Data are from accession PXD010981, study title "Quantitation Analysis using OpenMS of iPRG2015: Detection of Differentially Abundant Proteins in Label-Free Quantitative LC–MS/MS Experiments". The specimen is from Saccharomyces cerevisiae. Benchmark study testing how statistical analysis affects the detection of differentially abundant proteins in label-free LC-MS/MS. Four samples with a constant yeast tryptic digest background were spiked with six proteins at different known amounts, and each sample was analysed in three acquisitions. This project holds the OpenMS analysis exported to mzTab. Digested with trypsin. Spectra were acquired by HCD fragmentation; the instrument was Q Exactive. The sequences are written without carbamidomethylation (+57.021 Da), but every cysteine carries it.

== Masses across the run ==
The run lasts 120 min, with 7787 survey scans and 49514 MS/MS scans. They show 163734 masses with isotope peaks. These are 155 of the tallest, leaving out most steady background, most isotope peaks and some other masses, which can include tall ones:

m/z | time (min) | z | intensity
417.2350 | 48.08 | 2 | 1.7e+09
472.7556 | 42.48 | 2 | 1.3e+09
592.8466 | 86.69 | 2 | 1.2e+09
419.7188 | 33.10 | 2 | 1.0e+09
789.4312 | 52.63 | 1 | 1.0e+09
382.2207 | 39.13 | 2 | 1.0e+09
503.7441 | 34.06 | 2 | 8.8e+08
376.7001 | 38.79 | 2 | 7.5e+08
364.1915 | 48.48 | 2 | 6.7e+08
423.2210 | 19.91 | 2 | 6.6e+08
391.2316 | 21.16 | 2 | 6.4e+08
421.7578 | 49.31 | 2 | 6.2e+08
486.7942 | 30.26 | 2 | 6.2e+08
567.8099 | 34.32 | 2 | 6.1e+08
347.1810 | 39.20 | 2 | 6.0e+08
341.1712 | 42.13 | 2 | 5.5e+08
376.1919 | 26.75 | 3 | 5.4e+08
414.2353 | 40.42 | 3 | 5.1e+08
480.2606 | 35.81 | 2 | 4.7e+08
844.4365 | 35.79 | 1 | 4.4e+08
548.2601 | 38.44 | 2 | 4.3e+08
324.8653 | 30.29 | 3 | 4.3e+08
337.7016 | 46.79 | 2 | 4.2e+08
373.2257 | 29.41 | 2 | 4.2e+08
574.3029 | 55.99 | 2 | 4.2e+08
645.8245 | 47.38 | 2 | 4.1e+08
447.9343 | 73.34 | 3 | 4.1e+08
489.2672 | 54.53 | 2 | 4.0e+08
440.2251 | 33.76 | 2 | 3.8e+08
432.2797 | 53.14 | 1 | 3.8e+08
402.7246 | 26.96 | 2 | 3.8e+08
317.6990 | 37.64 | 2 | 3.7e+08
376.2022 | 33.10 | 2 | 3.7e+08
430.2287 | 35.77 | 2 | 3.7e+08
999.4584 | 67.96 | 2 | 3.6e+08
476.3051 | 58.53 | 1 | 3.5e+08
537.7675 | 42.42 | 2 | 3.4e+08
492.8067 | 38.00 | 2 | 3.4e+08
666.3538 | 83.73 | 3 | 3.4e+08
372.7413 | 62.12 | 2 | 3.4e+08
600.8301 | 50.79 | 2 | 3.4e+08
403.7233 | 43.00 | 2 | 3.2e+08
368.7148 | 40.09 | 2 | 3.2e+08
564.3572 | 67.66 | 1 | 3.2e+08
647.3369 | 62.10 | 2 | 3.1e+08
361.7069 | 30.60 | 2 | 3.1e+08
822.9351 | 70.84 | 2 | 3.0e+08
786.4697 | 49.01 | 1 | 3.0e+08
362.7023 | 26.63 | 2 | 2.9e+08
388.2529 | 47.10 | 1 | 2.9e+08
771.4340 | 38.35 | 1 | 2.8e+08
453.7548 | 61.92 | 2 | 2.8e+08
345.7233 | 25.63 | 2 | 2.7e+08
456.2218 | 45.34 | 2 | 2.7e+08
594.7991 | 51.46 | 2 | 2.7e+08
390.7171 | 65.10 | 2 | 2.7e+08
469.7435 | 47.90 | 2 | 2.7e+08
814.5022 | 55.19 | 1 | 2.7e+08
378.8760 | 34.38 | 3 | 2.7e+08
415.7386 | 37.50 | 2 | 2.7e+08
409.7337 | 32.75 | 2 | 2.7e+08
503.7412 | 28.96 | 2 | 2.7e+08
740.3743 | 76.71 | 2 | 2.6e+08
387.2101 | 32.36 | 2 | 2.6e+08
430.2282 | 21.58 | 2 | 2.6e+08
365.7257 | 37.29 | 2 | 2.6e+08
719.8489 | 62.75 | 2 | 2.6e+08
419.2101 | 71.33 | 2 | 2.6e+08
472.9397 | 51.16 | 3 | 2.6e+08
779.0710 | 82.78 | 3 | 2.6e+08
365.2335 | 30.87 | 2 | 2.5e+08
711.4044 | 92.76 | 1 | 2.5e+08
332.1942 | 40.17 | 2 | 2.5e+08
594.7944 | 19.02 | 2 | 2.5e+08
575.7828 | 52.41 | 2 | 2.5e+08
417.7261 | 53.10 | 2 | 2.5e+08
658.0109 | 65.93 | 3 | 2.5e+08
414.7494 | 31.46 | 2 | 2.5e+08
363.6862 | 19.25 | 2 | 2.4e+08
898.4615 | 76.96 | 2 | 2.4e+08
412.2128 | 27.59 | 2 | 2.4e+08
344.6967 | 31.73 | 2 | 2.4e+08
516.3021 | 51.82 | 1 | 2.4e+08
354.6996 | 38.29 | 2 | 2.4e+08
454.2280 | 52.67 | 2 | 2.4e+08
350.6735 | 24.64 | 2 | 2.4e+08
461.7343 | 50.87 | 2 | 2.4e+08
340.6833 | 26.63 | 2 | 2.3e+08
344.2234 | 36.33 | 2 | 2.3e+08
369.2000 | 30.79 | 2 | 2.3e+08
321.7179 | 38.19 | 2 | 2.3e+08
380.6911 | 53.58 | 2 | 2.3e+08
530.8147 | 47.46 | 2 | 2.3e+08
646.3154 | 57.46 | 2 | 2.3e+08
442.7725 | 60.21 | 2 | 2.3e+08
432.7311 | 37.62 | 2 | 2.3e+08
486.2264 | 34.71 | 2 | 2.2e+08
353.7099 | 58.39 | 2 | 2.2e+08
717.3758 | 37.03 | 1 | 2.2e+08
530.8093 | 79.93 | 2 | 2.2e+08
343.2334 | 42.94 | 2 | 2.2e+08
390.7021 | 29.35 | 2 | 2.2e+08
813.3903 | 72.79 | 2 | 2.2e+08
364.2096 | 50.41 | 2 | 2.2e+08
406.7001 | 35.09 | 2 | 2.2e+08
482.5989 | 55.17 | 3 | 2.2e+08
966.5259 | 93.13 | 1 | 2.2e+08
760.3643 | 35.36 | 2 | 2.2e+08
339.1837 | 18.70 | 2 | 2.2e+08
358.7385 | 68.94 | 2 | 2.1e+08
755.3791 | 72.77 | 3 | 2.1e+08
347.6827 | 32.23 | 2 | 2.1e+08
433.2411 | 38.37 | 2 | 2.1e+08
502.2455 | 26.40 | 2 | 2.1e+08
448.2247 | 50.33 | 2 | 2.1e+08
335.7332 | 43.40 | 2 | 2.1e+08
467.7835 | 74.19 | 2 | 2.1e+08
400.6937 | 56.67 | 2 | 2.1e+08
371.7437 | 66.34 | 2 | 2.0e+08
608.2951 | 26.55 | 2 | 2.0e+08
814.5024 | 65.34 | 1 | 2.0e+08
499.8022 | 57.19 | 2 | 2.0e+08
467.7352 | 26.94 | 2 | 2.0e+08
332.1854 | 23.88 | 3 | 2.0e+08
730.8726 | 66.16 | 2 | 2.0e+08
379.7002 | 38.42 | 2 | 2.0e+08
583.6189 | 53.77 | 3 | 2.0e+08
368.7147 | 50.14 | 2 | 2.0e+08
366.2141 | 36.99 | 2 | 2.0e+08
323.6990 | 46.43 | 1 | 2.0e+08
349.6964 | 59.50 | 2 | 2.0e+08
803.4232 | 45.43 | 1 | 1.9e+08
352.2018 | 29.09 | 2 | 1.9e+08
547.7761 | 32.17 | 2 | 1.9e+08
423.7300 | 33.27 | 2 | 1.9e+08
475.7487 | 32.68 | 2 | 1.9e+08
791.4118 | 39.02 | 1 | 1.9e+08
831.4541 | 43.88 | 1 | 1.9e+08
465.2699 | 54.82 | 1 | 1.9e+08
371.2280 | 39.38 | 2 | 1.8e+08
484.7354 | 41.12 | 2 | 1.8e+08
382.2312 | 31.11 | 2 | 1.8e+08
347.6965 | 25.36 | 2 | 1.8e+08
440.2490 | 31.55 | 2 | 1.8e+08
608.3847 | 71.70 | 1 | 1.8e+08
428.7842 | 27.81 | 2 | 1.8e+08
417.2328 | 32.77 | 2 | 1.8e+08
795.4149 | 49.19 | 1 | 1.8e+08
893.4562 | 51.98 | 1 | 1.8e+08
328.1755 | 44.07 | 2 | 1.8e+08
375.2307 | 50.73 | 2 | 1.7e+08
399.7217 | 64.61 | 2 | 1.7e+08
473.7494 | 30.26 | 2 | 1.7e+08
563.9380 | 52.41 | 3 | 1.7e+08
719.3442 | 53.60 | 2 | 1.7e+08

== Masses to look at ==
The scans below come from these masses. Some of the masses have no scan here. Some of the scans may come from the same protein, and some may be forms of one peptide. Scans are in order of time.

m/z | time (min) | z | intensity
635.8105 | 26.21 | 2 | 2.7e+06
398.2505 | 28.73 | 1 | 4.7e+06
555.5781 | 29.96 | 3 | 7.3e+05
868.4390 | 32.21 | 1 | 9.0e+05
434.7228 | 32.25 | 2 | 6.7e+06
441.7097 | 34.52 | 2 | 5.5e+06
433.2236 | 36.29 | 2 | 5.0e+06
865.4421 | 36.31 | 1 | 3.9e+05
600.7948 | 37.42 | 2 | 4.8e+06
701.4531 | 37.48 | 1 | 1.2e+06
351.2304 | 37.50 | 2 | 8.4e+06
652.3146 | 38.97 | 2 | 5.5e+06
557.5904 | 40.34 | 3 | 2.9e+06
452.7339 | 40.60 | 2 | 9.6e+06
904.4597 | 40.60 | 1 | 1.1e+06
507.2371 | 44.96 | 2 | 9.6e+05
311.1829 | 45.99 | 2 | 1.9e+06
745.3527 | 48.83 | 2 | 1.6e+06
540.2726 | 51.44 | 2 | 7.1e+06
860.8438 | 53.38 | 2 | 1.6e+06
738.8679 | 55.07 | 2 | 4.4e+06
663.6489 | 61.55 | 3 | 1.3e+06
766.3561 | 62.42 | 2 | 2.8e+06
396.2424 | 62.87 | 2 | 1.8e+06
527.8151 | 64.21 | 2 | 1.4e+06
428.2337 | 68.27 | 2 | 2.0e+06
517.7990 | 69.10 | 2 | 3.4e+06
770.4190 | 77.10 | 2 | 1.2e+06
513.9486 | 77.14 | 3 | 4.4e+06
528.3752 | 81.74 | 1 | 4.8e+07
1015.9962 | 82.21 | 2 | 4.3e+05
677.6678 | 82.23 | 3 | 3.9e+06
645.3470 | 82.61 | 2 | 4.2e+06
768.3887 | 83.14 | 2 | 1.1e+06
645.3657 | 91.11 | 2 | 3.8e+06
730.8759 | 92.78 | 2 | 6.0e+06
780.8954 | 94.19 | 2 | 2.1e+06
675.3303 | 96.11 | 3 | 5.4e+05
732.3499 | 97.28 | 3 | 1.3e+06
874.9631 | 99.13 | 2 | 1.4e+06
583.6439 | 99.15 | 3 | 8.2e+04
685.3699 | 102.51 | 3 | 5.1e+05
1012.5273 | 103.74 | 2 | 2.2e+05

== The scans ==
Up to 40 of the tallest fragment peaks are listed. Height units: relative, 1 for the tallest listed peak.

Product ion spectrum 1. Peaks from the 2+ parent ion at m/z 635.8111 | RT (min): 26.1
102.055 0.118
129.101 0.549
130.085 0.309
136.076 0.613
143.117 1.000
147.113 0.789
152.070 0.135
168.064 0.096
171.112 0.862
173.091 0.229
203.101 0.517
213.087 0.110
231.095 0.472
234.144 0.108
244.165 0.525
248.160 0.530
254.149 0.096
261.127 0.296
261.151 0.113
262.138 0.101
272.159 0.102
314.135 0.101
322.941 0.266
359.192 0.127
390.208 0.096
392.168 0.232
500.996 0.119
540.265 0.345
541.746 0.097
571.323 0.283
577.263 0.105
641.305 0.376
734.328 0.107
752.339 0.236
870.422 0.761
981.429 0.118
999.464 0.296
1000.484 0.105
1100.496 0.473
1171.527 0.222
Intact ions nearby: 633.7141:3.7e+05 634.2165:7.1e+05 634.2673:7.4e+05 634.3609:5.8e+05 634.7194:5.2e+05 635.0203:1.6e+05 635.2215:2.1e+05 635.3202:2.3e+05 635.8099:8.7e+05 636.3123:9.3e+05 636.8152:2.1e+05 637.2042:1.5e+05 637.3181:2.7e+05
Best hit: VATETQTYETK
Confidence in the match: 99%
From: Signal transduction protein MDG1 (MDG1, P53885)
Identified fragments: 143.117 is a(2), 171.112 is b(2), 147.113 is y(1), 870.422 is y(7), 136.076 is immonium Y, 129.101 is y(1)-H2O, 248.160 is y(2), 244.165 is a(3), 203.101 is int(TE-CO), 1100.496 is y(9), 231.095 is int(TE), 641.305 is y(5), 540.265 is y(4), 130.085 is y(1)-NH3, 999.464 is y(8), 752.339 is y(6)-NH3, 173.091 is int(AT), 1171.527 is y(10), 359.192 is y(3)-H2O, 102.055 is immonium E, 213.087 is int(TE-H2O), 577.263 is y(10)-H2O²⁺, 272.159 is b(3), 541.746 is y(9)-H2O²⁺, 254.149 is b(3)-H2O

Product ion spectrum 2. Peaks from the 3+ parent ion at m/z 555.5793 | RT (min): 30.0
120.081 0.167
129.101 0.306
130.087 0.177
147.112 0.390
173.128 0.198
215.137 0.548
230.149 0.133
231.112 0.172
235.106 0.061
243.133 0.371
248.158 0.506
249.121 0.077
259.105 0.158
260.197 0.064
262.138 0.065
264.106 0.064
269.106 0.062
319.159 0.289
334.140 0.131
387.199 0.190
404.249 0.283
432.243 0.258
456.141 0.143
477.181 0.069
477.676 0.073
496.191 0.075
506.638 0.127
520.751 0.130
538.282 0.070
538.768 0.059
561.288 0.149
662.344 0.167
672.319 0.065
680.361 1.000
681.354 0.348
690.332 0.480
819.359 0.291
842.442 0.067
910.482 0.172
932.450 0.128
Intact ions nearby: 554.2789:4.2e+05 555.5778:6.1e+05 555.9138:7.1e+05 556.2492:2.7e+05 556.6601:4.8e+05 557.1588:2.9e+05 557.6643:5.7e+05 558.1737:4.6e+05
Best hit: unidentified

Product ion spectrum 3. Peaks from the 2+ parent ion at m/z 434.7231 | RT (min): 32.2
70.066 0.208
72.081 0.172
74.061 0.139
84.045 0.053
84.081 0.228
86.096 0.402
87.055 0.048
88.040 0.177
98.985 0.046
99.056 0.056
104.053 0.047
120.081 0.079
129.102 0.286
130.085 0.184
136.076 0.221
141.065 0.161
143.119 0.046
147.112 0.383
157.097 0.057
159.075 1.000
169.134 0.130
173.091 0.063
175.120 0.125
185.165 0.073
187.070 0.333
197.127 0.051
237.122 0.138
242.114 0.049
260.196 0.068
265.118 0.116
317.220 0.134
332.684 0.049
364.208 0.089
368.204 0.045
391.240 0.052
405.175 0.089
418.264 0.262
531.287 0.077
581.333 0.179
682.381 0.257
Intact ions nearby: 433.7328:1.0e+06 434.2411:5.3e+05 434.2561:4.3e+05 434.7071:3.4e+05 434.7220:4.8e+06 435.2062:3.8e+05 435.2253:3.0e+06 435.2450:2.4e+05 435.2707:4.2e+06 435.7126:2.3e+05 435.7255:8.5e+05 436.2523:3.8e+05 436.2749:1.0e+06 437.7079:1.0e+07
Best hit: DATYTGIK
Confidence in the match: 99%
From: Methionine aminopeptidase 2 (MAP2, P38174)
Identified fragments: 159.075 is a(2), 86.096 is immonium L/I, 147.112 is y(1), 187.070 is b(2), 129.102 is y(1)-H2O, 418.264 is y(4), 682.381 is y(6), 84.081 is immonium K-NH3, 136.076 is immonium Y, 130.085 is y(1)-NH3, 581.333 is y(5), 88.040 is a(1), 74.061 is immonium T, 237.122 is int(TY-CO), 317.220 is y(3), 265.118 is int(TY), 260.196 is y(2), 173.091 is int(AT), 332.684 is y(6)-H2O²⁺, 368.204 is y(7)-H2O²⁺

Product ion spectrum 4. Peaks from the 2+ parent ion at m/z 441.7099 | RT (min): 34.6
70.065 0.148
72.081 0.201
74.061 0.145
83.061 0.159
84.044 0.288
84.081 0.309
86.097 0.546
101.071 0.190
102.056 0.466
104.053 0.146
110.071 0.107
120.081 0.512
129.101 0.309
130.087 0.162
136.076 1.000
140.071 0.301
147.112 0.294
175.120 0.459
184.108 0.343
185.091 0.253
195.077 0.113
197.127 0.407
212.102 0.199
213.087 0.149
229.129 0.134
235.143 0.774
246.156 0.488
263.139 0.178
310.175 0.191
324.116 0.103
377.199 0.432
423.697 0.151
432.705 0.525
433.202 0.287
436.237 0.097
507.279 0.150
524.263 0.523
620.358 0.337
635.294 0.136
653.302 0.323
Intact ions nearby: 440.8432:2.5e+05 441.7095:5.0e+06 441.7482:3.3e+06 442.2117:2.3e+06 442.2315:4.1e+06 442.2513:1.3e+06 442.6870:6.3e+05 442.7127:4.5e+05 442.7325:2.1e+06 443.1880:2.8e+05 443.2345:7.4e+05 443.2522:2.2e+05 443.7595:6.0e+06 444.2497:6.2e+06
Best hit: QTEFMAR
Confidence in the match: 99%
From: Endoplasmic reticulum transmembrane helix translocase (SPF1, P39986)
Identified fragments: 432.705 is prec-H2O²⁺, 524.263 is y(4), 120.081 is immonium F, 246.156 is y(2), 102.056 is immonium E, 175.120 is y(1), 377.199 is y(3), 653.302 is y(5), 84.044 is immonium E-H2O, 433.202 is prec-NH3²⁺, 212.102 is b(2)-H2O, 101.071 is a(1), 213.087 is b(2)-NH3, 104.053 is immonium M, 74.061 is immonium T, 635.294 is y(5)-H2O, 229.129 is y(2)-NH3

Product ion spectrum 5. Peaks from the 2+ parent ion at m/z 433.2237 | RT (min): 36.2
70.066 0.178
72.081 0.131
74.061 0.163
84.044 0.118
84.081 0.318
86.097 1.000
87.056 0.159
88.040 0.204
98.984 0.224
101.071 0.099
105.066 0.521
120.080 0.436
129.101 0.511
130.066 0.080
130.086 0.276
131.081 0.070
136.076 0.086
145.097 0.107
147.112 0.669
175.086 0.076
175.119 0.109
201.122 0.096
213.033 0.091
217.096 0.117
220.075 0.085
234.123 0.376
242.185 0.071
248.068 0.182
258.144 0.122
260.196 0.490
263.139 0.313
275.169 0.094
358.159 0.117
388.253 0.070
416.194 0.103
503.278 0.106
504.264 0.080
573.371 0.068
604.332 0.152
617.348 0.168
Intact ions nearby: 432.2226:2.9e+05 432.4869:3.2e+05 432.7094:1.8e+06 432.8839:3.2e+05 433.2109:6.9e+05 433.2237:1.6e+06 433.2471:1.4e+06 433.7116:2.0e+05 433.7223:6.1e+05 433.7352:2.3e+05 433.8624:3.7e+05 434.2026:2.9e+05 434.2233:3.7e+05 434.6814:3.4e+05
Best hit: NFTDIQK
Confidence in the match: 99%
From: 2-methoxy-6-polyprenyl-1,4-benzoquinol methylase, mitochondrial (COQ5, P49017)
Identified fragments: 86.097 is immonium L/I, 147.112 is y(1), 129.101 is y(1)-H2O, 120.080 is immonium F, 234.123 is a(2), 84.081 is immonium K-NH3, 130.086 is y(1)-NH3, 88.040 is immonium D, 74.061 is immonium T, 87.056 is a(1), 604.332 is y(5), 258.144 is y(2)-NH3, 84.044 is immonium Q-NH3, 503.278 is y(4), 101.071 is immonium Q, 275.169 is y(2), 388.253 is y(3)

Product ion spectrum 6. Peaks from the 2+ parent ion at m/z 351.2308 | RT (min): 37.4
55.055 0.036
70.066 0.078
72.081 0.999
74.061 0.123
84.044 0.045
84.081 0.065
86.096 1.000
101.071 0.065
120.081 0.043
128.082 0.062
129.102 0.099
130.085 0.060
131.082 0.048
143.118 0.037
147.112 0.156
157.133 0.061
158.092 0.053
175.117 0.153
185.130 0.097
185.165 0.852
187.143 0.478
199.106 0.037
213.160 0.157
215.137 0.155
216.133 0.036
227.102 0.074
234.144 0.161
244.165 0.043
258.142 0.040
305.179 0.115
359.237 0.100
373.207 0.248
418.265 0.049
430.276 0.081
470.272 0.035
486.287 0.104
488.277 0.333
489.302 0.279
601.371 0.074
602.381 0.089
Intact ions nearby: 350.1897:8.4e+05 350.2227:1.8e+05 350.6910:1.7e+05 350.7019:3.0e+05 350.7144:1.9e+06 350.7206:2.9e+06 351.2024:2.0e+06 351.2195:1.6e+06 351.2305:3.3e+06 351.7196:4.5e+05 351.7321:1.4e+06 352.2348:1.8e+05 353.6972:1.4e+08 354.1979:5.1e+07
Best hit: VLALASK
Confidence in the match: 99%
From: Endoplasmic reticulum transmembrane helix translocase (SPF1, P39986)
Identified fragments: 86.096 is immonium L/I, 72.081 is immonium V, 185.165 is a(2), 489.302 is y(5), 234.144 is y(2), 213.160 is b(2), 147.112 is y(1), 305.179 is y(3), 129.102 is y(1)-H2O, 185.130 is int(LA), 602.381 is y(6), 84.081 is immonium K-NH3, 157.133 is int(LA-CO), 130.085 is y(1)-NH3, 418.265 is y(4), 216.133 is y(2)-H2O

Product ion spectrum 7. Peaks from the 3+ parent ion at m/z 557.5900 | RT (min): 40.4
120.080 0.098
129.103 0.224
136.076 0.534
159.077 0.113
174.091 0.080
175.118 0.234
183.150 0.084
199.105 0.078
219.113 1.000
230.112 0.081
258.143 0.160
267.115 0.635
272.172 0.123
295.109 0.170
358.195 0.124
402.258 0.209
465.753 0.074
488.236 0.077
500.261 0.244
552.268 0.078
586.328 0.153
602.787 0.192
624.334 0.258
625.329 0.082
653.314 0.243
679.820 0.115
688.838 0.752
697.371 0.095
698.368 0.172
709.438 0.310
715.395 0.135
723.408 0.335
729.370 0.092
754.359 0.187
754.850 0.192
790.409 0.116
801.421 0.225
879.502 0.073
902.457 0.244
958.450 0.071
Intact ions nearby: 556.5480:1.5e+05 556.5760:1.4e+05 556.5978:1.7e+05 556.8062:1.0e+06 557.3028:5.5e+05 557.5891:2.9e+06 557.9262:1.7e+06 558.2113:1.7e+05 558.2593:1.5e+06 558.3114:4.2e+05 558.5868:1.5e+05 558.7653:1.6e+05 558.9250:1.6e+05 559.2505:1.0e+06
Best hit: YMATTQMEPTDARR
Confidence in the match: 99%
From: Aminopeptidase 2, mitochondrial (APE2, P32454)
Identified fragments: 688.838 is y(12)²⁺, 267.115 is a(2), 136.076 is immonium Y, 500.261 is y(4)-NH3, 653.314 is y(11)²⁺, 175.118 is y(1), 402.258 is y(3), 602.787 is y(10)²⁺, 754.359 is y(13)²⁺, 698.368 is y(6)-NH3, 295.109 is b(2), 715.395 is y(6), 358.195 is y(6)²⁺, 679.820 is y(12)-H2O²⁺, 697.371 is y(6)-H2O, 230.112 is int(TQ), 552.268 is y(9)²⁺, 488.236 is y(8)²⁺, 958.450 is y(8)-NH3

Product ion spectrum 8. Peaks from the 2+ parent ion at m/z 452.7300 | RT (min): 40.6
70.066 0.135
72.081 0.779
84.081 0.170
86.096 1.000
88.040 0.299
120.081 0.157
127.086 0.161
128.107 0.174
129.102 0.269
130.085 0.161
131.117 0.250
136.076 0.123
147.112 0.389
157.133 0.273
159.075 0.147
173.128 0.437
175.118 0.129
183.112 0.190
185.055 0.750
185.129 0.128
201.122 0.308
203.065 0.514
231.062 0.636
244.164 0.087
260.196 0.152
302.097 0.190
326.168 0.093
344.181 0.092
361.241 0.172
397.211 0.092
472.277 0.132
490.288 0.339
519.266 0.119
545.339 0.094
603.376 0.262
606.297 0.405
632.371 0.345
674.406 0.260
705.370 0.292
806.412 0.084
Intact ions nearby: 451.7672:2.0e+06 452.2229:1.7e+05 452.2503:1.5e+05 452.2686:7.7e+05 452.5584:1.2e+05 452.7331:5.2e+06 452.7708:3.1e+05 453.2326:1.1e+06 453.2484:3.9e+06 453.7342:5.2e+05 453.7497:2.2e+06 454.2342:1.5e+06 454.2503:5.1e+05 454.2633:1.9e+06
Best hit: DDAIETIK
Confidence in the match: 90%
From: Endoplasmic reticulum transmembrane helix translocase (SPF1, P39986)
Identified fragments: 86.096 is immonium L/I, 231.062 is b(2), 203.065 is a(2), 147.112 is y(1), 490.288 is y(4), 88.040 is a(1), 157.133 is int(AI-CO), 129.102 is y(1)-H2O, 603.376 is y(5), 674.406 is y(6), 302.097 is b(3), 361.241 is y(3), 84.081 is immonium K-NH3, 130.085 is y(1)-NH3, 260.196 is y(2), 472.277 is y(4)-H2O, 185.129 is int(AI), 326.168 is int(IET-H2O), 344.181 is int(IET)

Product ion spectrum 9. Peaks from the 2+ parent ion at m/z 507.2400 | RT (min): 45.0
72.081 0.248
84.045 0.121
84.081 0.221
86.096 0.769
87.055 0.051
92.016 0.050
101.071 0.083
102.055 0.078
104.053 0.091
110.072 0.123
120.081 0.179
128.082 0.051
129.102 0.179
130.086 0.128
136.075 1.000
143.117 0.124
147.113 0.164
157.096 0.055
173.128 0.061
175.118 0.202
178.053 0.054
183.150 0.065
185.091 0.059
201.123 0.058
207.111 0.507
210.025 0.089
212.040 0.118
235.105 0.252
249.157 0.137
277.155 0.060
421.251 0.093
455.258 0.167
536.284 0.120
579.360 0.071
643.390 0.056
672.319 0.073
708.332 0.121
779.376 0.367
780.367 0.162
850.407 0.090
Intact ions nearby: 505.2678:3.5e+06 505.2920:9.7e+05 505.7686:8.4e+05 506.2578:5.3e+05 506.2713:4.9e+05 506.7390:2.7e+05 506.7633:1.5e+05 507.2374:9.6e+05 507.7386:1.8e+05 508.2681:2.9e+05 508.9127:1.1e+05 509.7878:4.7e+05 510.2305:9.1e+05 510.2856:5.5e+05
Best hit: YAAGDDFVR
Confidence in the match: 90%
From: Peflin (PEF1, P53238)
Identified fragments: 136.075 is immonium Y, 207.111 is a(2), 779.376 is y(7), 235.105 is b(2), 72.081 is immonium V, 175.118 is y(1), 120.081 is immonium F, 708.332 is y(6), 536.284 is y(4), 421.251 is y(3), 850.407 is y(8)

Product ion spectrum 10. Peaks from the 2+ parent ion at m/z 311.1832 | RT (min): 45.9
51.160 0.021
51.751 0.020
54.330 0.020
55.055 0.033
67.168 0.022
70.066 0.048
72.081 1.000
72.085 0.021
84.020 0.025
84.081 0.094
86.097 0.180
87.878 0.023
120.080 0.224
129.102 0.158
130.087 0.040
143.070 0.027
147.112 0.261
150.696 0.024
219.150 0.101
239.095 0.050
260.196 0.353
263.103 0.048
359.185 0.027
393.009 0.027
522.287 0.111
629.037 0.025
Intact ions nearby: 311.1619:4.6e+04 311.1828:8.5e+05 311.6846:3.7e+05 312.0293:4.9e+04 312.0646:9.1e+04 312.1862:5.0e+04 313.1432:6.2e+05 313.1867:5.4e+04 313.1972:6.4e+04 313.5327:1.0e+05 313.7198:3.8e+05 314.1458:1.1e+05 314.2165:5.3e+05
Best hit: no confident match

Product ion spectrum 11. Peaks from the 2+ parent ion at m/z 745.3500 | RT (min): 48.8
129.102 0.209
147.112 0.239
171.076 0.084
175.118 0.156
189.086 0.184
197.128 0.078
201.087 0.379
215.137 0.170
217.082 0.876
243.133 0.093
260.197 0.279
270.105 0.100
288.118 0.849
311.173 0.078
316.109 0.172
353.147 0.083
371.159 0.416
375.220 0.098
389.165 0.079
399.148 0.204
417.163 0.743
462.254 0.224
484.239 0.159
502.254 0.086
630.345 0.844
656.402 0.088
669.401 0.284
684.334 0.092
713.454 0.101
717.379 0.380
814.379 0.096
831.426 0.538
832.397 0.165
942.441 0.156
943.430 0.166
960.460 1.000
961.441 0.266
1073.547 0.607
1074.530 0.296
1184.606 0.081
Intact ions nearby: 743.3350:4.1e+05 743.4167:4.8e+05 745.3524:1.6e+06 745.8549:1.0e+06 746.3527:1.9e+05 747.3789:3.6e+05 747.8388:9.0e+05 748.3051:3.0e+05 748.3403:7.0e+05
Best hit: TDAEIENSPASDLK
Confidence in the match: 99%
From: Methionine aminopeptidase 2 (MAP2, P38174)
Identified fragments: 960.460 is y(9), 217.082 is b(2), 288.118 is b(3), 630.345 is y(6), 417.163 is b(4), 1073.547 is y(10), 831.426 is y(8), 717.379 is y(7), 201.087 is int(AE), 260.197 is y(2), 147.112 is y(1), 462.254 is y(4), 129.102 is y(1)-H2O, 399.148 is b(4)-H2O, 189.086 is a(2), 215.137 is int(EI-CO), 943.430 is y(9)-NH3, 484.239 is int(PASDL), 942.441 is y(9)-H2O, 270.105 is b(3)-H2O, 375.220 is y(3), 243.133 is int(EI), 389.165 is a(4)

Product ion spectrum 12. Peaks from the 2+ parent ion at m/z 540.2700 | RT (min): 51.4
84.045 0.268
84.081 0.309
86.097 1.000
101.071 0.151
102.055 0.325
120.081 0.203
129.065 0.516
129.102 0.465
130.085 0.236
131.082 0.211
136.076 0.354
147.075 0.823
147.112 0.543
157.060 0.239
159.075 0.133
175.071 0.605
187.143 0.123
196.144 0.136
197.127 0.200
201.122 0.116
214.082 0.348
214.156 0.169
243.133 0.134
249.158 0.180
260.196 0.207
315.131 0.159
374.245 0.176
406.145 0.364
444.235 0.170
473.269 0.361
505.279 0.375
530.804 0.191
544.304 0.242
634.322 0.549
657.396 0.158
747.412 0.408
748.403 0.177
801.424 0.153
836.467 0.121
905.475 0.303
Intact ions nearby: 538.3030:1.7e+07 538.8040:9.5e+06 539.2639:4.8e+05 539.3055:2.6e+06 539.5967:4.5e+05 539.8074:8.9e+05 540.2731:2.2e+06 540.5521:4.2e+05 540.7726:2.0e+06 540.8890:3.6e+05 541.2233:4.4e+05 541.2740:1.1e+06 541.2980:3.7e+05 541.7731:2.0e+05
Best hit: SSGTLEMNLK
Confidence in the match: 99%
From: Cell wall mannoprotein PIR1 (PIR1, Q03178)
Identified fragments: 86.097 is immonium L/I, 147.075 is a(2), 175.071 is b(2), 634.322 is y(5), 147.112 is y(1), 129.102 is y(1)-H2O, 747.412 is y(6), 505.279 is y(4), 214.082 is b(3)-H2O, 102.055 is immonium E, 84.081 is immonium K-NH3, 905.475 is y(8), 84.045 is immonium E-H2O, 157.060 is b(2)-H2O, 130.085 is y(1)-NH3, 131.082 is int(GT-CO), 260.196 is y(2), 444.235 is y(8)-H2O²⁺, 315.131 is b(4)-H2O, 243.133 is int(LE), 159.075 is int(GT)

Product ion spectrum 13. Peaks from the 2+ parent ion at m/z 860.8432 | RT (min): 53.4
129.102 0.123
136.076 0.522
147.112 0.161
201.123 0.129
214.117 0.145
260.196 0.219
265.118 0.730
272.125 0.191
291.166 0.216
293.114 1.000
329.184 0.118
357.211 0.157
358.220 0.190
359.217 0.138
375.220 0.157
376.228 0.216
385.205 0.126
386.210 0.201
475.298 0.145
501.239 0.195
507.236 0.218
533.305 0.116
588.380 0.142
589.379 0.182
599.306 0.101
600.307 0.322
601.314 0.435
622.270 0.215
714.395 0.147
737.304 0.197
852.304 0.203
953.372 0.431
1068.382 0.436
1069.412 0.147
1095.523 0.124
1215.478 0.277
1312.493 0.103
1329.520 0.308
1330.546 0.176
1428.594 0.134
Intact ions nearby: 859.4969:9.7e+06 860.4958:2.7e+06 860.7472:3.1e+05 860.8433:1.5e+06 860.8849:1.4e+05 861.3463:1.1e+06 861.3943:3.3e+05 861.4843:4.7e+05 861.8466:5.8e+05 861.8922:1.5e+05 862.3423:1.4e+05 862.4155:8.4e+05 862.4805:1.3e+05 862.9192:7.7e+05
Best hit: YEVNFDTDDDTDSGK
Confidence in the match: 99%
From: Protein BCP1 (BCP1, Q06338)
Identified fragments: 293.114 is b(2), 265.118 is a(2), 136.076 is immonium Y, 1068.382 is y(10), 953.372 is y(9), 1329.520 is y(12), 1215.478 is y(11), 507.236 is y(5), 291.166 is y(3), 622.270 is y(6), 737.304 is y(7), 147.112 is y(1), 214.117 is int(VN), 1428.594 is y(13), 129.102 is y(1)-H2O, 1312.493 is y(12)-NH3

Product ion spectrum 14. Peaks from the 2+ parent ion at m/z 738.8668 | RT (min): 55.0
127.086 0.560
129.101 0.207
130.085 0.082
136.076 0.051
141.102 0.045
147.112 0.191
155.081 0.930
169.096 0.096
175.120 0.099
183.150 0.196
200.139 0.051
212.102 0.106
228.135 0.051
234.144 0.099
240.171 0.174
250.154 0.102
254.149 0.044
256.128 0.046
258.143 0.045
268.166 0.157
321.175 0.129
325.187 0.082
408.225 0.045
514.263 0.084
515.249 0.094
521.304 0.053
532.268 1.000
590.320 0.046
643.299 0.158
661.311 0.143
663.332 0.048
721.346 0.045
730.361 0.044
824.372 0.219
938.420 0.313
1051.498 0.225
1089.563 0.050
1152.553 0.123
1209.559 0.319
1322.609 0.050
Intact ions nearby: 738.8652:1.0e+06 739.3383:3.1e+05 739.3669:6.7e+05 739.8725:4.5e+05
Best hit: GPIGTLNYEPNSSK
Confidence in the match: 99%
From: Plasma membrane-associated coenzyme Q6 reductase PGA3 (PGA3, Q12746)
Identified fragments: 532.268 is y(5), 155.081 is b(2), 127.086 is a(2), 1209.559 is y(11), 938.420 is y(8), 1051.498 is y(9), 824.372 is y(7), 129.101 is y(1)-H2O, 147.112 is y(1), 240.171 is a(3), 643.299 is y(6)-H2O, 268.166 is b(3), 661.311 is y(6), 321.175 is y(3), 1152.553 is y(10), 212.102 is int(PN), 250.154 is b(3)-H2O, 234.144 is y(2), 515.249 is y(5)-NH3, 514.263 is y(5)-H2O, 325.187 is b(4), 130.085 is y(1)-NH3, 521.304 is b(6)-H2O, 228.135 is int(LN), 200.139 is int(LN-CO), 136.076 is immonium Y, 408.225 is b(5)-H2O, 730.361 is prec-NH3²⁺

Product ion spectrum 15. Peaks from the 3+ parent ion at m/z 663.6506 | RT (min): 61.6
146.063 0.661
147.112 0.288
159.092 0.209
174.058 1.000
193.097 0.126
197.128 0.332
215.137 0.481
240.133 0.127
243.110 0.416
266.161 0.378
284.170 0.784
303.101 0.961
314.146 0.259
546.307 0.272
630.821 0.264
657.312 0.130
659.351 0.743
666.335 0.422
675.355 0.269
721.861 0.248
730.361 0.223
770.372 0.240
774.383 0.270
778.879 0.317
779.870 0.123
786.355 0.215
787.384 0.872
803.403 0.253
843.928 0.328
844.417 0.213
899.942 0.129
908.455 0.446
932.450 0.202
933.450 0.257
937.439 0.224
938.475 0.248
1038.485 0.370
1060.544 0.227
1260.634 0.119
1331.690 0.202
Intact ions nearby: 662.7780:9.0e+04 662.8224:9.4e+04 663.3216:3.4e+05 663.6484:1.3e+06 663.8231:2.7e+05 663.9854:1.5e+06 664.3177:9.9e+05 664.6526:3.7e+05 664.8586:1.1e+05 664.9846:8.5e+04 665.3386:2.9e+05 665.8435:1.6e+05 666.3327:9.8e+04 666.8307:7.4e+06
Best hit: [+42.0106]-MEINQAAEKEQEYVHK
Confidence in the match: 99%
From: tRNA (carboxymethyluridine(34)-5-O)-methyltransferase (TRM9, P49957)
Identified fragments: 174.058 is b(1), 303.101 is b(2), 787.384 is y(13)²⁺, 284.170 is y(2), 146.063 is a(1), 908.455 is y(15)²⁺, 666.335 is y(11)²⁺, 243.110 is int(NQ), 266.161 is y(2)-H2O, 843.928 is y(14)²⁺, 778.879 is y(13)-NH3²⁺, 147.112 is y(1), 546.307 is y(4), 675.355 is y(5), 630.821 is y(10)²⁺, 314.146 is int(NQA), 803.403 is y(6), 721.861 is y(12)-NH3²⁺, 1060.544 is y(8), 730.361 is y(12)²⁺, 932.450 is y(7), 899.942 is y(15)-NH3²⁺, 1260.634 is y(10)

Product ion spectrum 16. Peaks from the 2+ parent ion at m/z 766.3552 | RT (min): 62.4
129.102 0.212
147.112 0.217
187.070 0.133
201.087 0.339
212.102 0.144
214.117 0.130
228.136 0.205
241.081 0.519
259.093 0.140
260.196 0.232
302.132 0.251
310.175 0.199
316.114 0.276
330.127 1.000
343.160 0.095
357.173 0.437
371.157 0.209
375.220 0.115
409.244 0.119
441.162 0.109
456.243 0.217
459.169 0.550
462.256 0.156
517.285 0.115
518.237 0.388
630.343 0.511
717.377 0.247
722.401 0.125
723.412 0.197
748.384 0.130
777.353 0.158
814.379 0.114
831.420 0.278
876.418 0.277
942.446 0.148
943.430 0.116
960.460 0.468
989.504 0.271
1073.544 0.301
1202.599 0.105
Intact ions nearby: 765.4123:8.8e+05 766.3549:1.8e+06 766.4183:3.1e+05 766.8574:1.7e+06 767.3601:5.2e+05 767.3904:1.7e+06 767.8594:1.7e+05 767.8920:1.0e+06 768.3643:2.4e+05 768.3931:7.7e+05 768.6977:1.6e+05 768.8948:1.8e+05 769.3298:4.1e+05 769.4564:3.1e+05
Relative to scan 11, the neutral mass is about 42.01 Da heavier. Shared peaks include scan 11's y(2), y(3), y(4), y(6), y(7), y(8), y(9) and y(10). Moved by the same mass: that scan's b(2) to 259.093, b(3) to 330.127, b(4) to 459.169.
Best hit: [+42.0106]-TDAEIENSPASDLK
Confidence in the match: 99%
From: Methionine aminopeptidase 2 (MAP2, P38174)
Identified fragments: 330.127 is b(3), 459.169 is b(4), 241.081 is b(2)-H2O, 630.343 is y(6), 960.460 is y(9), 201.087 is int(AE), 1073.544 is y(10), 831.420 is y(8), 316.114 is int(DAE), 302.132 is a(3), 717.377 is y(7), 260.196 is y(2), 147.112 is y(1), 129.102 is y(1)-H2O, 371.157 is int(PASD), 462.256 is y(4), 942.446 is y(9)-H2O, 259.093 is b(2), 187.070 is int(DA), 943.430 is y(9)-NH3, 375.220 is y(3), 441.162 is b(4)-H2O, 1202.599 is y(11), 343.160 is int(SPAS)

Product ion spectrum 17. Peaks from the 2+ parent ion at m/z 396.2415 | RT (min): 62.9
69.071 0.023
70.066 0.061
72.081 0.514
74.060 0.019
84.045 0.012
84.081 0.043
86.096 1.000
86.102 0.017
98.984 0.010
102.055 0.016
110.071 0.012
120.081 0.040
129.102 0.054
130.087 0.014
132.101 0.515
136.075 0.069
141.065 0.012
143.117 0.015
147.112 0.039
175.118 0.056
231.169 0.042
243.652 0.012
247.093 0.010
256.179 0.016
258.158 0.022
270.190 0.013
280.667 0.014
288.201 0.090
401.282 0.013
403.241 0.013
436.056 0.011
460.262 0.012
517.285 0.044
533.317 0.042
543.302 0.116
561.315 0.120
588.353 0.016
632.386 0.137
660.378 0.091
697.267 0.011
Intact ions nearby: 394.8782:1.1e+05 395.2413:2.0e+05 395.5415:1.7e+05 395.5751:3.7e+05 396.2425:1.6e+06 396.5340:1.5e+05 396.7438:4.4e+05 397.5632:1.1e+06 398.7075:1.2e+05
Best hit: RVFGTVI
Confidence in the match: 98%
From: U3 small nucleolar RNA-associated protein 12 (DIP2, Q12220)
Identified fragments: 86.096 is immonium L/I, 132.101 is y(1), 72.081 is immonium V, 632.386 is a(6), 561.315 is b(5), 543.302 is b(5)-H2O, 660.378 is b(6), 231.169 is y(2), 533.317 is a(5), 120.081 is immonium F, 74.060 is immonium T, 256.179 is b(2), 403.241 is b(3), 460.262 is b(4)

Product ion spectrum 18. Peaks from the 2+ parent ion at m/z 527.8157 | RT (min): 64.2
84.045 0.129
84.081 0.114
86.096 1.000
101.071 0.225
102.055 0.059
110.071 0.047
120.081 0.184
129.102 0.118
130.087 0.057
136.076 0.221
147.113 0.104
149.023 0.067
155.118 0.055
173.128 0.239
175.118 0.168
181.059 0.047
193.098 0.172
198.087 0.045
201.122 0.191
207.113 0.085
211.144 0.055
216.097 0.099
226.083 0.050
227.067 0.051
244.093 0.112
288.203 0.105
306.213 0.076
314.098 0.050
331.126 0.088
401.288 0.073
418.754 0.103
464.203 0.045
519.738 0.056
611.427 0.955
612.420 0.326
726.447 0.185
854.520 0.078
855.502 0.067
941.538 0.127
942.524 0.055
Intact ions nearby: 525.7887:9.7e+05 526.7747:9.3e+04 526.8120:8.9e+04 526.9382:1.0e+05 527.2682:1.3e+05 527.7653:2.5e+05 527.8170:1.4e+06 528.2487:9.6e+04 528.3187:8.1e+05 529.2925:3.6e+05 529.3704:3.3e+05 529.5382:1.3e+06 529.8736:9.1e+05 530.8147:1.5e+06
Best hit: LSQDPLIIR
Confidence in the match: 99%
From: Vacuolar protein sorting-associated protein 17 (VPS17, P32913)
Identified fragments: 86.096 is immonium L/I, 611.427 is y(5), 173.128 is a(2), 101.071 is immonium Q, 201.122 is b(2), 726.447 is y(6), 175.118 is y(1), 84.045 is immonium Q-NH3, 941.538 is y(8), 244.093 is int(QD), 288.203 is y(2), 418.754 is y(7)-H2O²⁺, 216.097 is int(SQ), 331.126 is int(SQD), 854.520 is y(7), 306.213 is y(5)²⁺, 401.288 is y(3), 211.144 is int(PL), 198.087 is int(SQ-H2O)

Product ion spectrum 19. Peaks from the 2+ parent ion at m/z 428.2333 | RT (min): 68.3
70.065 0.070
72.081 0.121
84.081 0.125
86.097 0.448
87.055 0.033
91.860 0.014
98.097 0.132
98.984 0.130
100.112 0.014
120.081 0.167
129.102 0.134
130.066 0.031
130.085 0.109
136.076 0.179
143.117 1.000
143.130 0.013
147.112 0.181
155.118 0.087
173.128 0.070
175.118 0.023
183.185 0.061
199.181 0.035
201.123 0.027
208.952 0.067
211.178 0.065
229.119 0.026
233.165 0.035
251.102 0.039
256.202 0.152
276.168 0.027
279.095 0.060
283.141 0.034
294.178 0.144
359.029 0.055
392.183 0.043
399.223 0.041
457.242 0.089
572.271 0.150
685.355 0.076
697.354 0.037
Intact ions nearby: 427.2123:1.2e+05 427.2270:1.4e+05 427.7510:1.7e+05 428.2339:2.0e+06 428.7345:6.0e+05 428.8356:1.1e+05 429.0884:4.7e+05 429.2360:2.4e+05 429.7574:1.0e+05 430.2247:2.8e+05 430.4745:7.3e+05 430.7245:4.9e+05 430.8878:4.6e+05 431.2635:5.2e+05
Best hit: none found

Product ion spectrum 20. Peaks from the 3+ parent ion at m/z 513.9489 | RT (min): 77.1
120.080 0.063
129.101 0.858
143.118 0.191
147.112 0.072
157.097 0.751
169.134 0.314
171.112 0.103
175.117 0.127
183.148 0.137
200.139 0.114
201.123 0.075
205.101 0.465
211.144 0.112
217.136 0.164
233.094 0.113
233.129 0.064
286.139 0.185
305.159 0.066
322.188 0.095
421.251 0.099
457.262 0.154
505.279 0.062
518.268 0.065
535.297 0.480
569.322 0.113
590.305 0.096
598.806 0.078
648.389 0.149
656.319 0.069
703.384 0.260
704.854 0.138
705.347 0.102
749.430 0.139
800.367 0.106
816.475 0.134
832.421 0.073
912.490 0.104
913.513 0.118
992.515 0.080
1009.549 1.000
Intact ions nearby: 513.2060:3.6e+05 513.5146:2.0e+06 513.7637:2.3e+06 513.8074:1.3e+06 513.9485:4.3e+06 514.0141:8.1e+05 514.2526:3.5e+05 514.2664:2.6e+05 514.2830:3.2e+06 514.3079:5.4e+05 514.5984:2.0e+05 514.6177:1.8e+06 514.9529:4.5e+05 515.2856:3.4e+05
Best hit: TMGIKPYTINVFR
Confidence in the match: 99%
From: Endoplasmic reticulum transmembrane helix translocase (SPF1, P39986)
Identified fragments: 1009.549 is y(8), 535.297 is y(4), 205.101 is a(2), 143.118 is int(GI-CO), 648.389 is y(5), 749.430 is y(6), 175.117 is y(1), 569.322 is y(9)²⁺, 233.094 is b(2), 912.490 is y(7), 171.112 is int(GI), 421.251 is y(3), 322.188 is y(2), 992.515 is y(8)-NH3, 305.159 is y(2)-NH3, 518.268 is y(4)-NH3, 120.080 is immonium F, 505.279 is y(8)²⁺

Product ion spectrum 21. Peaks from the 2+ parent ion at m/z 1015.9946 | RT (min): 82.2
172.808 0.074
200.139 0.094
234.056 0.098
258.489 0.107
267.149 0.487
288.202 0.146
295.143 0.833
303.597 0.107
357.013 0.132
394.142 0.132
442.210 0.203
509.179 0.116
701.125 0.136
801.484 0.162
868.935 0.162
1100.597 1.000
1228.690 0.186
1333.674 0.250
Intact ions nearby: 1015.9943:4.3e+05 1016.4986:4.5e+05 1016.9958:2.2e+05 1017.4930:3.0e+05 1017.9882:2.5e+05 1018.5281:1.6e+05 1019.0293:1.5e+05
Best hit: FFFMDDKPSDISVQQVK
Confidence in the match: 90%
From: Endoplasmic reticulum transmembrane helix translocase (SPF1, P39986)
Identified fragments: 1100.597 is y(10), 295.143 is b(2), 267.149 is a(2), 442.210 is b(3), 1228.690 is y(11), 801.484 is y(7), 868.935 is y(15)²⁺, 394.142 is int(FMD)

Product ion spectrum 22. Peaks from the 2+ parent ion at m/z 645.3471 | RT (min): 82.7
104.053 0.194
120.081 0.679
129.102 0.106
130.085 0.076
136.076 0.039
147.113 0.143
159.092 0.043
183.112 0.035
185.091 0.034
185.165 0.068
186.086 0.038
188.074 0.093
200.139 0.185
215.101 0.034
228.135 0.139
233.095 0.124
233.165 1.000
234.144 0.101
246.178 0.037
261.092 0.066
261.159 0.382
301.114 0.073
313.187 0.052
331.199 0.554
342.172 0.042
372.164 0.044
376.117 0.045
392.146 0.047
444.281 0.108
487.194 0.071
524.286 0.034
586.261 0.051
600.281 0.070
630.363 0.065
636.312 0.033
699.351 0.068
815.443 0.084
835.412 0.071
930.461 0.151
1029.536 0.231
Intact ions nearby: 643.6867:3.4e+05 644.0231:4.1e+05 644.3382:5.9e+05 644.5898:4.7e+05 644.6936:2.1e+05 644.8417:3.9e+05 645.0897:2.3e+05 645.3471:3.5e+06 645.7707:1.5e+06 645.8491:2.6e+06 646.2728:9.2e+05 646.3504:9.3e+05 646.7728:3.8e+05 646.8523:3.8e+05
Best hit: FIVDGQWLPSK
Confidence in the match: 99%
From: Signal transduction protein MDG1 (MDG1, P53885)
Identified fragments: 233.165 is a(2), 120.081 is immonium F, 331.199 is y(3), 261.159 is b(2), 1029.536 is y(9), 930.461 is y(8), 147.113 is y(1), 444.281 is y(4), 129.102 is y(1)-H2O, 234.144 is y(2), 815.443 is y(7), 130.085 is y(1)-NH3, 301.114 is int(DGQ), 487.194 is int(DGQW), 630.363 is y(5), 313.187 is y(3)-H2O, 372.164 is int(GQW), 159.092 is immonium W, 186.086 is int(GQ), 185.091 is int(PS), 215.101 is int(VD)

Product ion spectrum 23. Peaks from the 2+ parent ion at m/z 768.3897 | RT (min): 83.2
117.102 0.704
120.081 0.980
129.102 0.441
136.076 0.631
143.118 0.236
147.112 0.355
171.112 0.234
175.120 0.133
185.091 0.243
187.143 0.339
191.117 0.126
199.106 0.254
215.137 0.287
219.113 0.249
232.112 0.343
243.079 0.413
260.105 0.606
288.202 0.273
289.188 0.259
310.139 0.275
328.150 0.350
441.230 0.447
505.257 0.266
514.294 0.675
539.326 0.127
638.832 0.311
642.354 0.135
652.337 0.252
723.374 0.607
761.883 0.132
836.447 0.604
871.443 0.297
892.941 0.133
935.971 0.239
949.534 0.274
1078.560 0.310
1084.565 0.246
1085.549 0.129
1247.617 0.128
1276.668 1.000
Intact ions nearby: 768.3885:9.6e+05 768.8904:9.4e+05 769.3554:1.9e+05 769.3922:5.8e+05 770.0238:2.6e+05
Best hit: unassigned

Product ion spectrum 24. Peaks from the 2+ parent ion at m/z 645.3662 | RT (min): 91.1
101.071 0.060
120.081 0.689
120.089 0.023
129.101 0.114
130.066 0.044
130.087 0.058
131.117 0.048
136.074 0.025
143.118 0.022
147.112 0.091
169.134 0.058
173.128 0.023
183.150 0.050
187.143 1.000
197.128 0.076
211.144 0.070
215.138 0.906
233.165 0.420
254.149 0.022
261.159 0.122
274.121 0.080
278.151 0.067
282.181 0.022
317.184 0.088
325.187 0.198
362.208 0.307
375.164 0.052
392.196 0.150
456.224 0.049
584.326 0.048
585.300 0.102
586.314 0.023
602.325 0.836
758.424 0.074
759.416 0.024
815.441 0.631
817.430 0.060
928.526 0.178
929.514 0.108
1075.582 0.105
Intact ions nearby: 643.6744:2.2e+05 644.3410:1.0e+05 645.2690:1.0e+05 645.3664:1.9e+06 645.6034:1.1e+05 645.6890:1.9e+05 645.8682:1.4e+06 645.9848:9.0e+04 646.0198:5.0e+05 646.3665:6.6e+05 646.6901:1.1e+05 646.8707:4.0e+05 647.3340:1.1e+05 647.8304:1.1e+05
Best hit: TLFIGGVPLNMK
Confidence in the match: 99%
From: Protein NRD1 (NRD1, P53617)
Identified fragments: 187.143 is a(2), 215.138 is b(2), 602.325 is y(5), 120.081 is immonium F, 815.441 is y(8), 233.165 is int(LF-CO), 362.208 is b(3), 325.187 is int(PLN), 928.526 is y(9), 392.196 is y(3), 261.159 is int(LF), 129.101 is y(1)-H2O, 1075.582 is y(10), 585.300 is y(5)-NH3, 147.112 is y(1), 197.128 is b(2)-H2O, 758.424 is y(7), 211.144 is int(PL), 278.151 is y(2), 130.087 is y(1)-NH3, 375.164 is y(3)-NH3, 183.150 is int(PL-CO), 456.224 is int(PLNM), 254.149 is int(GVP)

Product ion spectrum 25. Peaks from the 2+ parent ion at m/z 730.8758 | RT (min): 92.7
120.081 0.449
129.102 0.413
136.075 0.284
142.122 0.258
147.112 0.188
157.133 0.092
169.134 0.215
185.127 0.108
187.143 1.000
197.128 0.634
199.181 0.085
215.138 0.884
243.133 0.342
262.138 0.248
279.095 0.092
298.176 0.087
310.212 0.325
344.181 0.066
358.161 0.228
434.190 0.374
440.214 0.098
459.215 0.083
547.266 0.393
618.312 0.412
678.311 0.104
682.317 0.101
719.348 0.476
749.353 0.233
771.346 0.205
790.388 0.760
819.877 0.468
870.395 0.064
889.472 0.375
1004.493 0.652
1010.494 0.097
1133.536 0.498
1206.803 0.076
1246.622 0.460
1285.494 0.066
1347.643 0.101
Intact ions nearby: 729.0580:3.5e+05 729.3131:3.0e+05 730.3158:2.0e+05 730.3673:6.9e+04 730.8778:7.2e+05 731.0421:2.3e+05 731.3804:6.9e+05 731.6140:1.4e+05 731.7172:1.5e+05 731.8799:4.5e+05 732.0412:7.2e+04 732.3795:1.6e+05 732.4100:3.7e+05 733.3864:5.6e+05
Best hit: ITLEDVATALGDDK
Confidence in the match: 99%
From: Protein BCP1 (BCP1, Q06338)
Identified fragments: 187.143 is a(2), 215.138 is b(2), 790.388 is y(8), 1004.493 is y(10), 197.128 is b(2)-H2O, 1133.536 is y(11), 719.348 is y(7), 1246.622 is y(12), 129.102 is y(1)-H2O, 618.312 is y(6), 547.266 is y(5), 889.472 is y(9), 434.190 is y(4), 243.133 is int(LE), 310.212 is b(3)-H2O, 262.138 is y(2), 358.161 is int(LED), 147.112 is y(1), 185.127 is int(AL), 1347.643 is y(13), 157.133 is int(AL-CO), 344.181 is int(TLE)

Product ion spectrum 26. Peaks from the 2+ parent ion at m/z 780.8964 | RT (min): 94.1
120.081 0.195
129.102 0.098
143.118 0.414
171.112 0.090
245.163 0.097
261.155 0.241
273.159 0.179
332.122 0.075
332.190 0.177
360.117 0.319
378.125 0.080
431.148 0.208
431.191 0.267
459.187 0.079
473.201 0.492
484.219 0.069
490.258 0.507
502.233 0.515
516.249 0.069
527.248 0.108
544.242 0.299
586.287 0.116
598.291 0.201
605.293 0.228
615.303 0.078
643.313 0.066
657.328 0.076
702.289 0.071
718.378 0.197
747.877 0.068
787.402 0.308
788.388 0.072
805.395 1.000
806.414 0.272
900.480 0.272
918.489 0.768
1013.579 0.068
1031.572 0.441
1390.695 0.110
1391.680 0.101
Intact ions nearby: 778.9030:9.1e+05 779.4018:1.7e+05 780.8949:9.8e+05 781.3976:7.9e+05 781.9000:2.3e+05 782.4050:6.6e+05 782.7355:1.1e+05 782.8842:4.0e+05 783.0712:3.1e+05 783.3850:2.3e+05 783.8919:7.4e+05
Best hit: not identified

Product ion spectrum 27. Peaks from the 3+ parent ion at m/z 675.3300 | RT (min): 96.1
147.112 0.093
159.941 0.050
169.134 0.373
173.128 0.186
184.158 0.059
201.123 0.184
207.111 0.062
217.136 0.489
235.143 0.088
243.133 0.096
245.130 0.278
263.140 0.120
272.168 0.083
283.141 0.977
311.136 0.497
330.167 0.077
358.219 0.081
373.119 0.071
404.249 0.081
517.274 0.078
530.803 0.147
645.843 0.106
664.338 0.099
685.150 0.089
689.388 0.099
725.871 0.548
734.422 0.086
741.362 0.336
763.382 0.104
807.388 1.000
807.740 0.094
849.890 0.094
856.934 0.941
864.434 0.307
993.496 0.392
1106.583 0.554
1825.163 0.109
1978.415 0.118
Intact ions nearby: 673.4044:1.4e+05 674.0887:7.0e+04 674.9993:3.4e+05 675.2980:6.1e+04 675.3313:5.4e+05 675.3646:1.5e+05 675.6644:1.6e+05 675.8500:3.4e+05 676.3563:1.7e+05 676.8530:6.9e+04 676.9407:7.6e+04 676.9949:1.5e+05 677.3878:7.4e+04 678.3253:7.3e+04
Best hit: FYVYCTEPFRIPFAGR selected as M+1
Confidence in the match: 90%
From: Endoplasmic reticulum transmembrane helix translocase (SPF1, P39986)
Identified fragments: 807.388 is y(13)²⁺, 283.141 is a(2), 856.934 is y(14)²⁺, 725.871 is y(12)²⁺, 311.136 is b(2), 530.803 is y(9)²⁺, 645.843 is y(11)²⁺

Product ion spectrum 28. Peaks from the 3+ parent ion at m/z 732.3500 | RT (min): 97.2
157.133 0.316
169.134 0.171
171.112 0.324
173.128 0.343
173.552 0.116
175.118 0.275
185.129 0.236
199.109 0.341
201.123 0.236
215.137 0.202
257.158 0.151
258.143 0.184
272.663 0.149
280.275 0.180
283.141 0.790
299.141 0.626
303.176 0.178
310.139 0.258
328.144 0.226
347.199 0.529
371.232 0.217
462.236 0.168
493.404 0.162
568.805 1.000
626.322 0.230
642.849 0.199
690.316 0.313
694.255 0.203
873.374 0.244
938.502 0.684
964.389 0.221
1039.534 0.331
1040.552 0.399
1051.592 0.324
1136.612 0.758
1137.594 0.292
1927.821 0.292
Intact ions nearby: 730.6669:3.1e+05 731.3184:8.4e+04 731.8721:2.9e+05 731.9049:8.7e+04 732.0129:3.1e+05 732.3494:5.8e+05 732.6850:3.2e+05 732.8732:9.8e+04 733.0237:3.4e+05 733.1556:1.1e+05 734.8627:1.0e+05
Best hit: none found

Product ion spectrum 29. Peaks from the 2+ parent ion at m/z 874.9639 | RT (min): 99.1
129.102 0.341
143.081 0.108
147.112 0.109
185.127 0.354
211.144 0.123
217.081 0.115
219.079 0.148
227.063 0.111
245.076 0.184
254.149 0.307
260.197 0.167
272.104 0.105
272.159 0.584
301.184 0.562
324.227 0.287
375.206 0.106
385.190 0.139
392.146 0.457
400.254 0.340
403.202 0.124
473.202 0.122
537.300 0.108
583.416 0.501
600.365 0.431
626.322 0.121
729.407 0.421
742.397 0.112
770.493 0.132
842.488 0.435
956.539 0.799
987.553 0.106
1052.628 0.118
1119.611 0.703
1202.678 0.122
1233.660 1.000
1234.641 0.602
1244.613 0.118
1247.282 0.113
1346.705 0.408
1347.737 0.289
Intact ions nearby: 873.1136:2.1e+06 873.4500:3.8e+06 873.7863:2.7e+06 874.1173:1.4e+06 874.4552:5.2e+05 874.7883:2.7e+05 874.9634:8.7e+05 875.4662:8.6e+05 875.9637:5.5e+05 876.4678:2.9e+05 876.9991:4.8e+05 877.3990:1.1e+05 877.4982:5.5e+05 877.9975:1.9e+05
Best hit: LASMLNYNLESLVGPK
Confidence in the match: 99%
From: E4 ubiquitin-protein ligase UFD2 (UFD2, P54860)
Identified fragments: 1233.660 is y(11), 956.539 is y(9), 1119.611 is y(10), 272.159 is b(3), 301.184 is y(3), 842.488 is y(8), 600.365 is y(6), 729.407 is y(7), 1346.705 is y(12), 185.127 is b(2), 129.102 is y(1)-H2O, 400.254 is y(4), 254.149 is b(3)-H2O, 219.079 is int(SM), 385.190 is b(4)-H2O, 403.202 is b(4), 217.081 is int(ES), 147.112 is y(1), 375.206 is a(4)

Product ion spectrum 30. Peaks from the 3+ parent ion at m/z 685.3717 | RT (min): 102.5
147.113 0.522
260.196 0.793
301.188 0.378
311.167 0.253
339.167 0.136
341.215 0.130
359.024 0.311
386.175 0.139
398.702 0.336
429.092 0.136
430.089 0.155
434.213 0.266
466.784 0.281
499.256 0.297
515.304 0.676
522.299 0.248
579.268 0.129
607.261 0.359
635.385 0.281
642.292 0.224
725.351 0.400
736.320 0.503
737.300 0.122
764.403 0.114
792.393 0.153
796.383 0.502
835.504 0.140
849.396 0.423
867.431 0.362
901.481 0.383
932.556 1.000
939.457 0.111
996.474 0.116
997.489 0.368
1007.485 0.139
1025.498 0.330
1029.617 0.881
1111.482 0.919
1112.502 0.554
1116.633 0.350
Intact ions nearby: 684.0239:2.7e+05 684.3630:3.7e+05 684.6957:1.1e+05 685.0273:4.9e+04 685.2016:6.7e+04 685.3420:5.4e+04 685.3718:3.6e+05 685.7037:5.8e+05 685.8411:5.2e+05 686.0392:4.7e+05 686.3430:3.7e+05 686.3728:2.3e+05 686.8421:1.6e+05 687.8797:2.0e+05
Best hit: RNDIPEAAASPPSLLSFLR
Confidence in the match: 99%
From: Oxysterol-binding protein homolog 3 (OSH3, P38713)
Identified fragments: 932.556 is y(8), 1029.617 is y(9), 515.304 is y(9)²⁺, 796.383 is b(7), 725.351 is b(6), 867.431 is b(8), 1116.633 is y(10), 398.702 is b(7)²⁺, 1025.498 is b(10), 499.256 is b(4), 466.784 is y(8)²⁺, 635.385 is y(5), 434.213 is b(8)²⁺, 522.299 is y(4), 835.504 is y(7), 1007.485 is b(10)-H2O, 386.175 is b(3)

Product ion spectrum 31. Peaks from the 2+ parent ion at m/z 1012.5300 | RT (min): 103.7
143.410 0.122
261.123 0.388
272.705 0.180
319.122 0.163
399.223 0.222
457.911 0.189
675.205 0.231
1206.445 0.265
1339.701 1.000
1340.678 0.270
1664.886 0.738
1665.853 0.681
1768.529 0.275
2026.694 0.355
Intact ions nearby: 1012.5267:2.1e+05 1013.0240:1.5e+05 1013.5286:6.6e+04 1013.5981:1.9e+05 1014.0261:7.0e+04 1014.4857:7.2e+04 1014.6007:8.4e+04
Best hit: YPVPDLPIYLNSSYLNR
Confidence in the match: 60%
Also possible: something unlisted (prob. 40%)
From: SNF1 protein kinase subunit beta-1 (SIP1, P32578), if the peptide is right
Identified fragments: 1339.701 is y(11), 1664.886 is y(14), 261.123 is b(2)

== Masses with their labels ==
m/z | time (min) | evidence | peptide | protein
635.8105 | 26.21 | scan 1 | VATETQTYETK | MDG1
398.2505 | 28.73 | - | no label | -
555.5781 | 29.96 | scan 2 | no label | -
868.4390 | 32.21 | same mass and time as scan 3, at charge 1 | DATYTGIK | MAP2
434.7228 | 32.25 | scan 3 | DATYTGIK | MAP2
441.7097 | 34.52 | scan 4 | QTEFMAR | SPF1
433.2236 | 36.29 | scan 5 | NFTDIQK | COQ5
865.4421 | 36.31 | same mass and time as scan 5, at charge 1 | NFTDIQK | COQ5
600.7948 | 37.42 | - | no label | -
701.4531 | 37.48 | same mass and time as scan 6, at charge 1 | VLALASK | SPF1
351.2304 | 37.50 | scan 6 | VLALASK | SPF1
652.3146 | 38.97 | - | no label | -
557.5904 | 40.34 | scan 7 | YMATTQMEPTDARR | APE2
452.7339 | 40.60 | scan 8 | DDAIETIK | SPF1
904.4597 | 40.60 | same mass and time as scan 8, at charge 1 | DDAIETIK | SPF1
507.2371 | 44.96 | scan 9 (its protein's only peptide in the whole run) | YAAGDDFVR | PEF1 (rests on one peptide)
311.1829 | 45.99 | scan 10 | no label | -
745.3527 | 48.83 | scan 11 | TDAEIENSPASDLK | MAP2
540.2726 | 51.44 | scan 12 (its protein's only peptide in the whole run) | SSGTLEMNLK | PIR1 (rests on one peptide)
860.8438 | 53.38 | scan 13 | YEVNFDTDDDTDSGK | BCP1
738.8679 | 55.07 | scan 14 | GPIGTLNYEPNSSK | PGA3
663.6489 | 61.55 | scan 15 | [+42.0106]-MEINQAAEKEQEYVHK | TRM9
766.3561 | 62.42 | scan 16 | [+42.0106]-TDAEIENSPASDLK | MAP2
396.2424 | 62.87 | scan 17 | RVFGTVI | DIP2
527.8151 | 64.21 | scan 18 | LSQDPLIIR | VPS17
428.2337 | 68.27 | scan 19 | no label | -
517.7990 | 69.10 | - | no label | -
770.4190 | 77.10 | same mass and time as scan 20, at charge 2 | TMGIKPYTINVFR | SPF1
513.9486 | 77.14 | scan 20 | TMGIKPYTINVFR | SPF1
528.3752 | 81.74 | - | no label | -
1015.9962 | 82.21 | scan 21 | FFFMDDKPSDISVQQVK | SPF1
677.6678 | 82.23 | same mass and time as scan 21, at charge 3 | FFFMDDKPSDISVQQVK | SPF1
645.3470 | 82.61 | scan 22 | FIVDGQWLPSK | MDG1
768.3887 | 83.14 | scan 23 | no label | -
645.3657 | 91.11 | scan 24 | TLFIGGVPLNMK | NRD1
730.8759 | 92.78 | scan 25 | ITLEDVATALGDDK | BCP1
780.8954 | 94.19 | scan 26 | no label | -
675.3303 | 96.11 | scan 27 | FYVYCTEPFRIPFAGR selected as M+1 | SPF1
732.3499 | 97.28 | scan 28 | no label | -
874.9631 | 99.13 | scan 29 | LASMLNYNLESLVGPK | UFD2
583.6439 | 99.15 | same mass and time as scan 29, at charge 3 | LASMLNYNLESLVGPK | UFD2
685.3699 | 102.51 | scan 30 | RNDIPEAAASPPSLLSFLR | OSH3
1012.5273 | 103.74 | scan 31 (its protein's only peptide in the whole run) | YPVPDLPIYLNSSYLNR (uncertain) | SIP1, if the peptide is right (rests on one peptide)

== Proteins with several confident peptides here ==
- Scans 1 and 22: 2 peptides of Signal transduction protein MDG1 (MDG1, P53885). These scans cover residues 61-71 and 304-314 of its 366 residues.
- Scans 3, 11 and 16: 2 peptides of Methionine aminopeptidase 2 (MAP2, P38174). These scans cover residues 2-15 and 225-232 of its 421 residues.
- Scans 4, 6, 8, 20, 21 and 27: 6 peptides of Endoplasmic reticulum transmembrane helix translocase (SPF1, P39986). These scans cover residues 248-260, 465-480, 635-641, 677-684, 860-866 and 1195-1211 of its 1215 residues.
- Scans 13 and 25: 2 peptides of Protein BCP1 (BCP1, Q06338). These scans cover residues 174-187 and 199-213 of its 283 residues.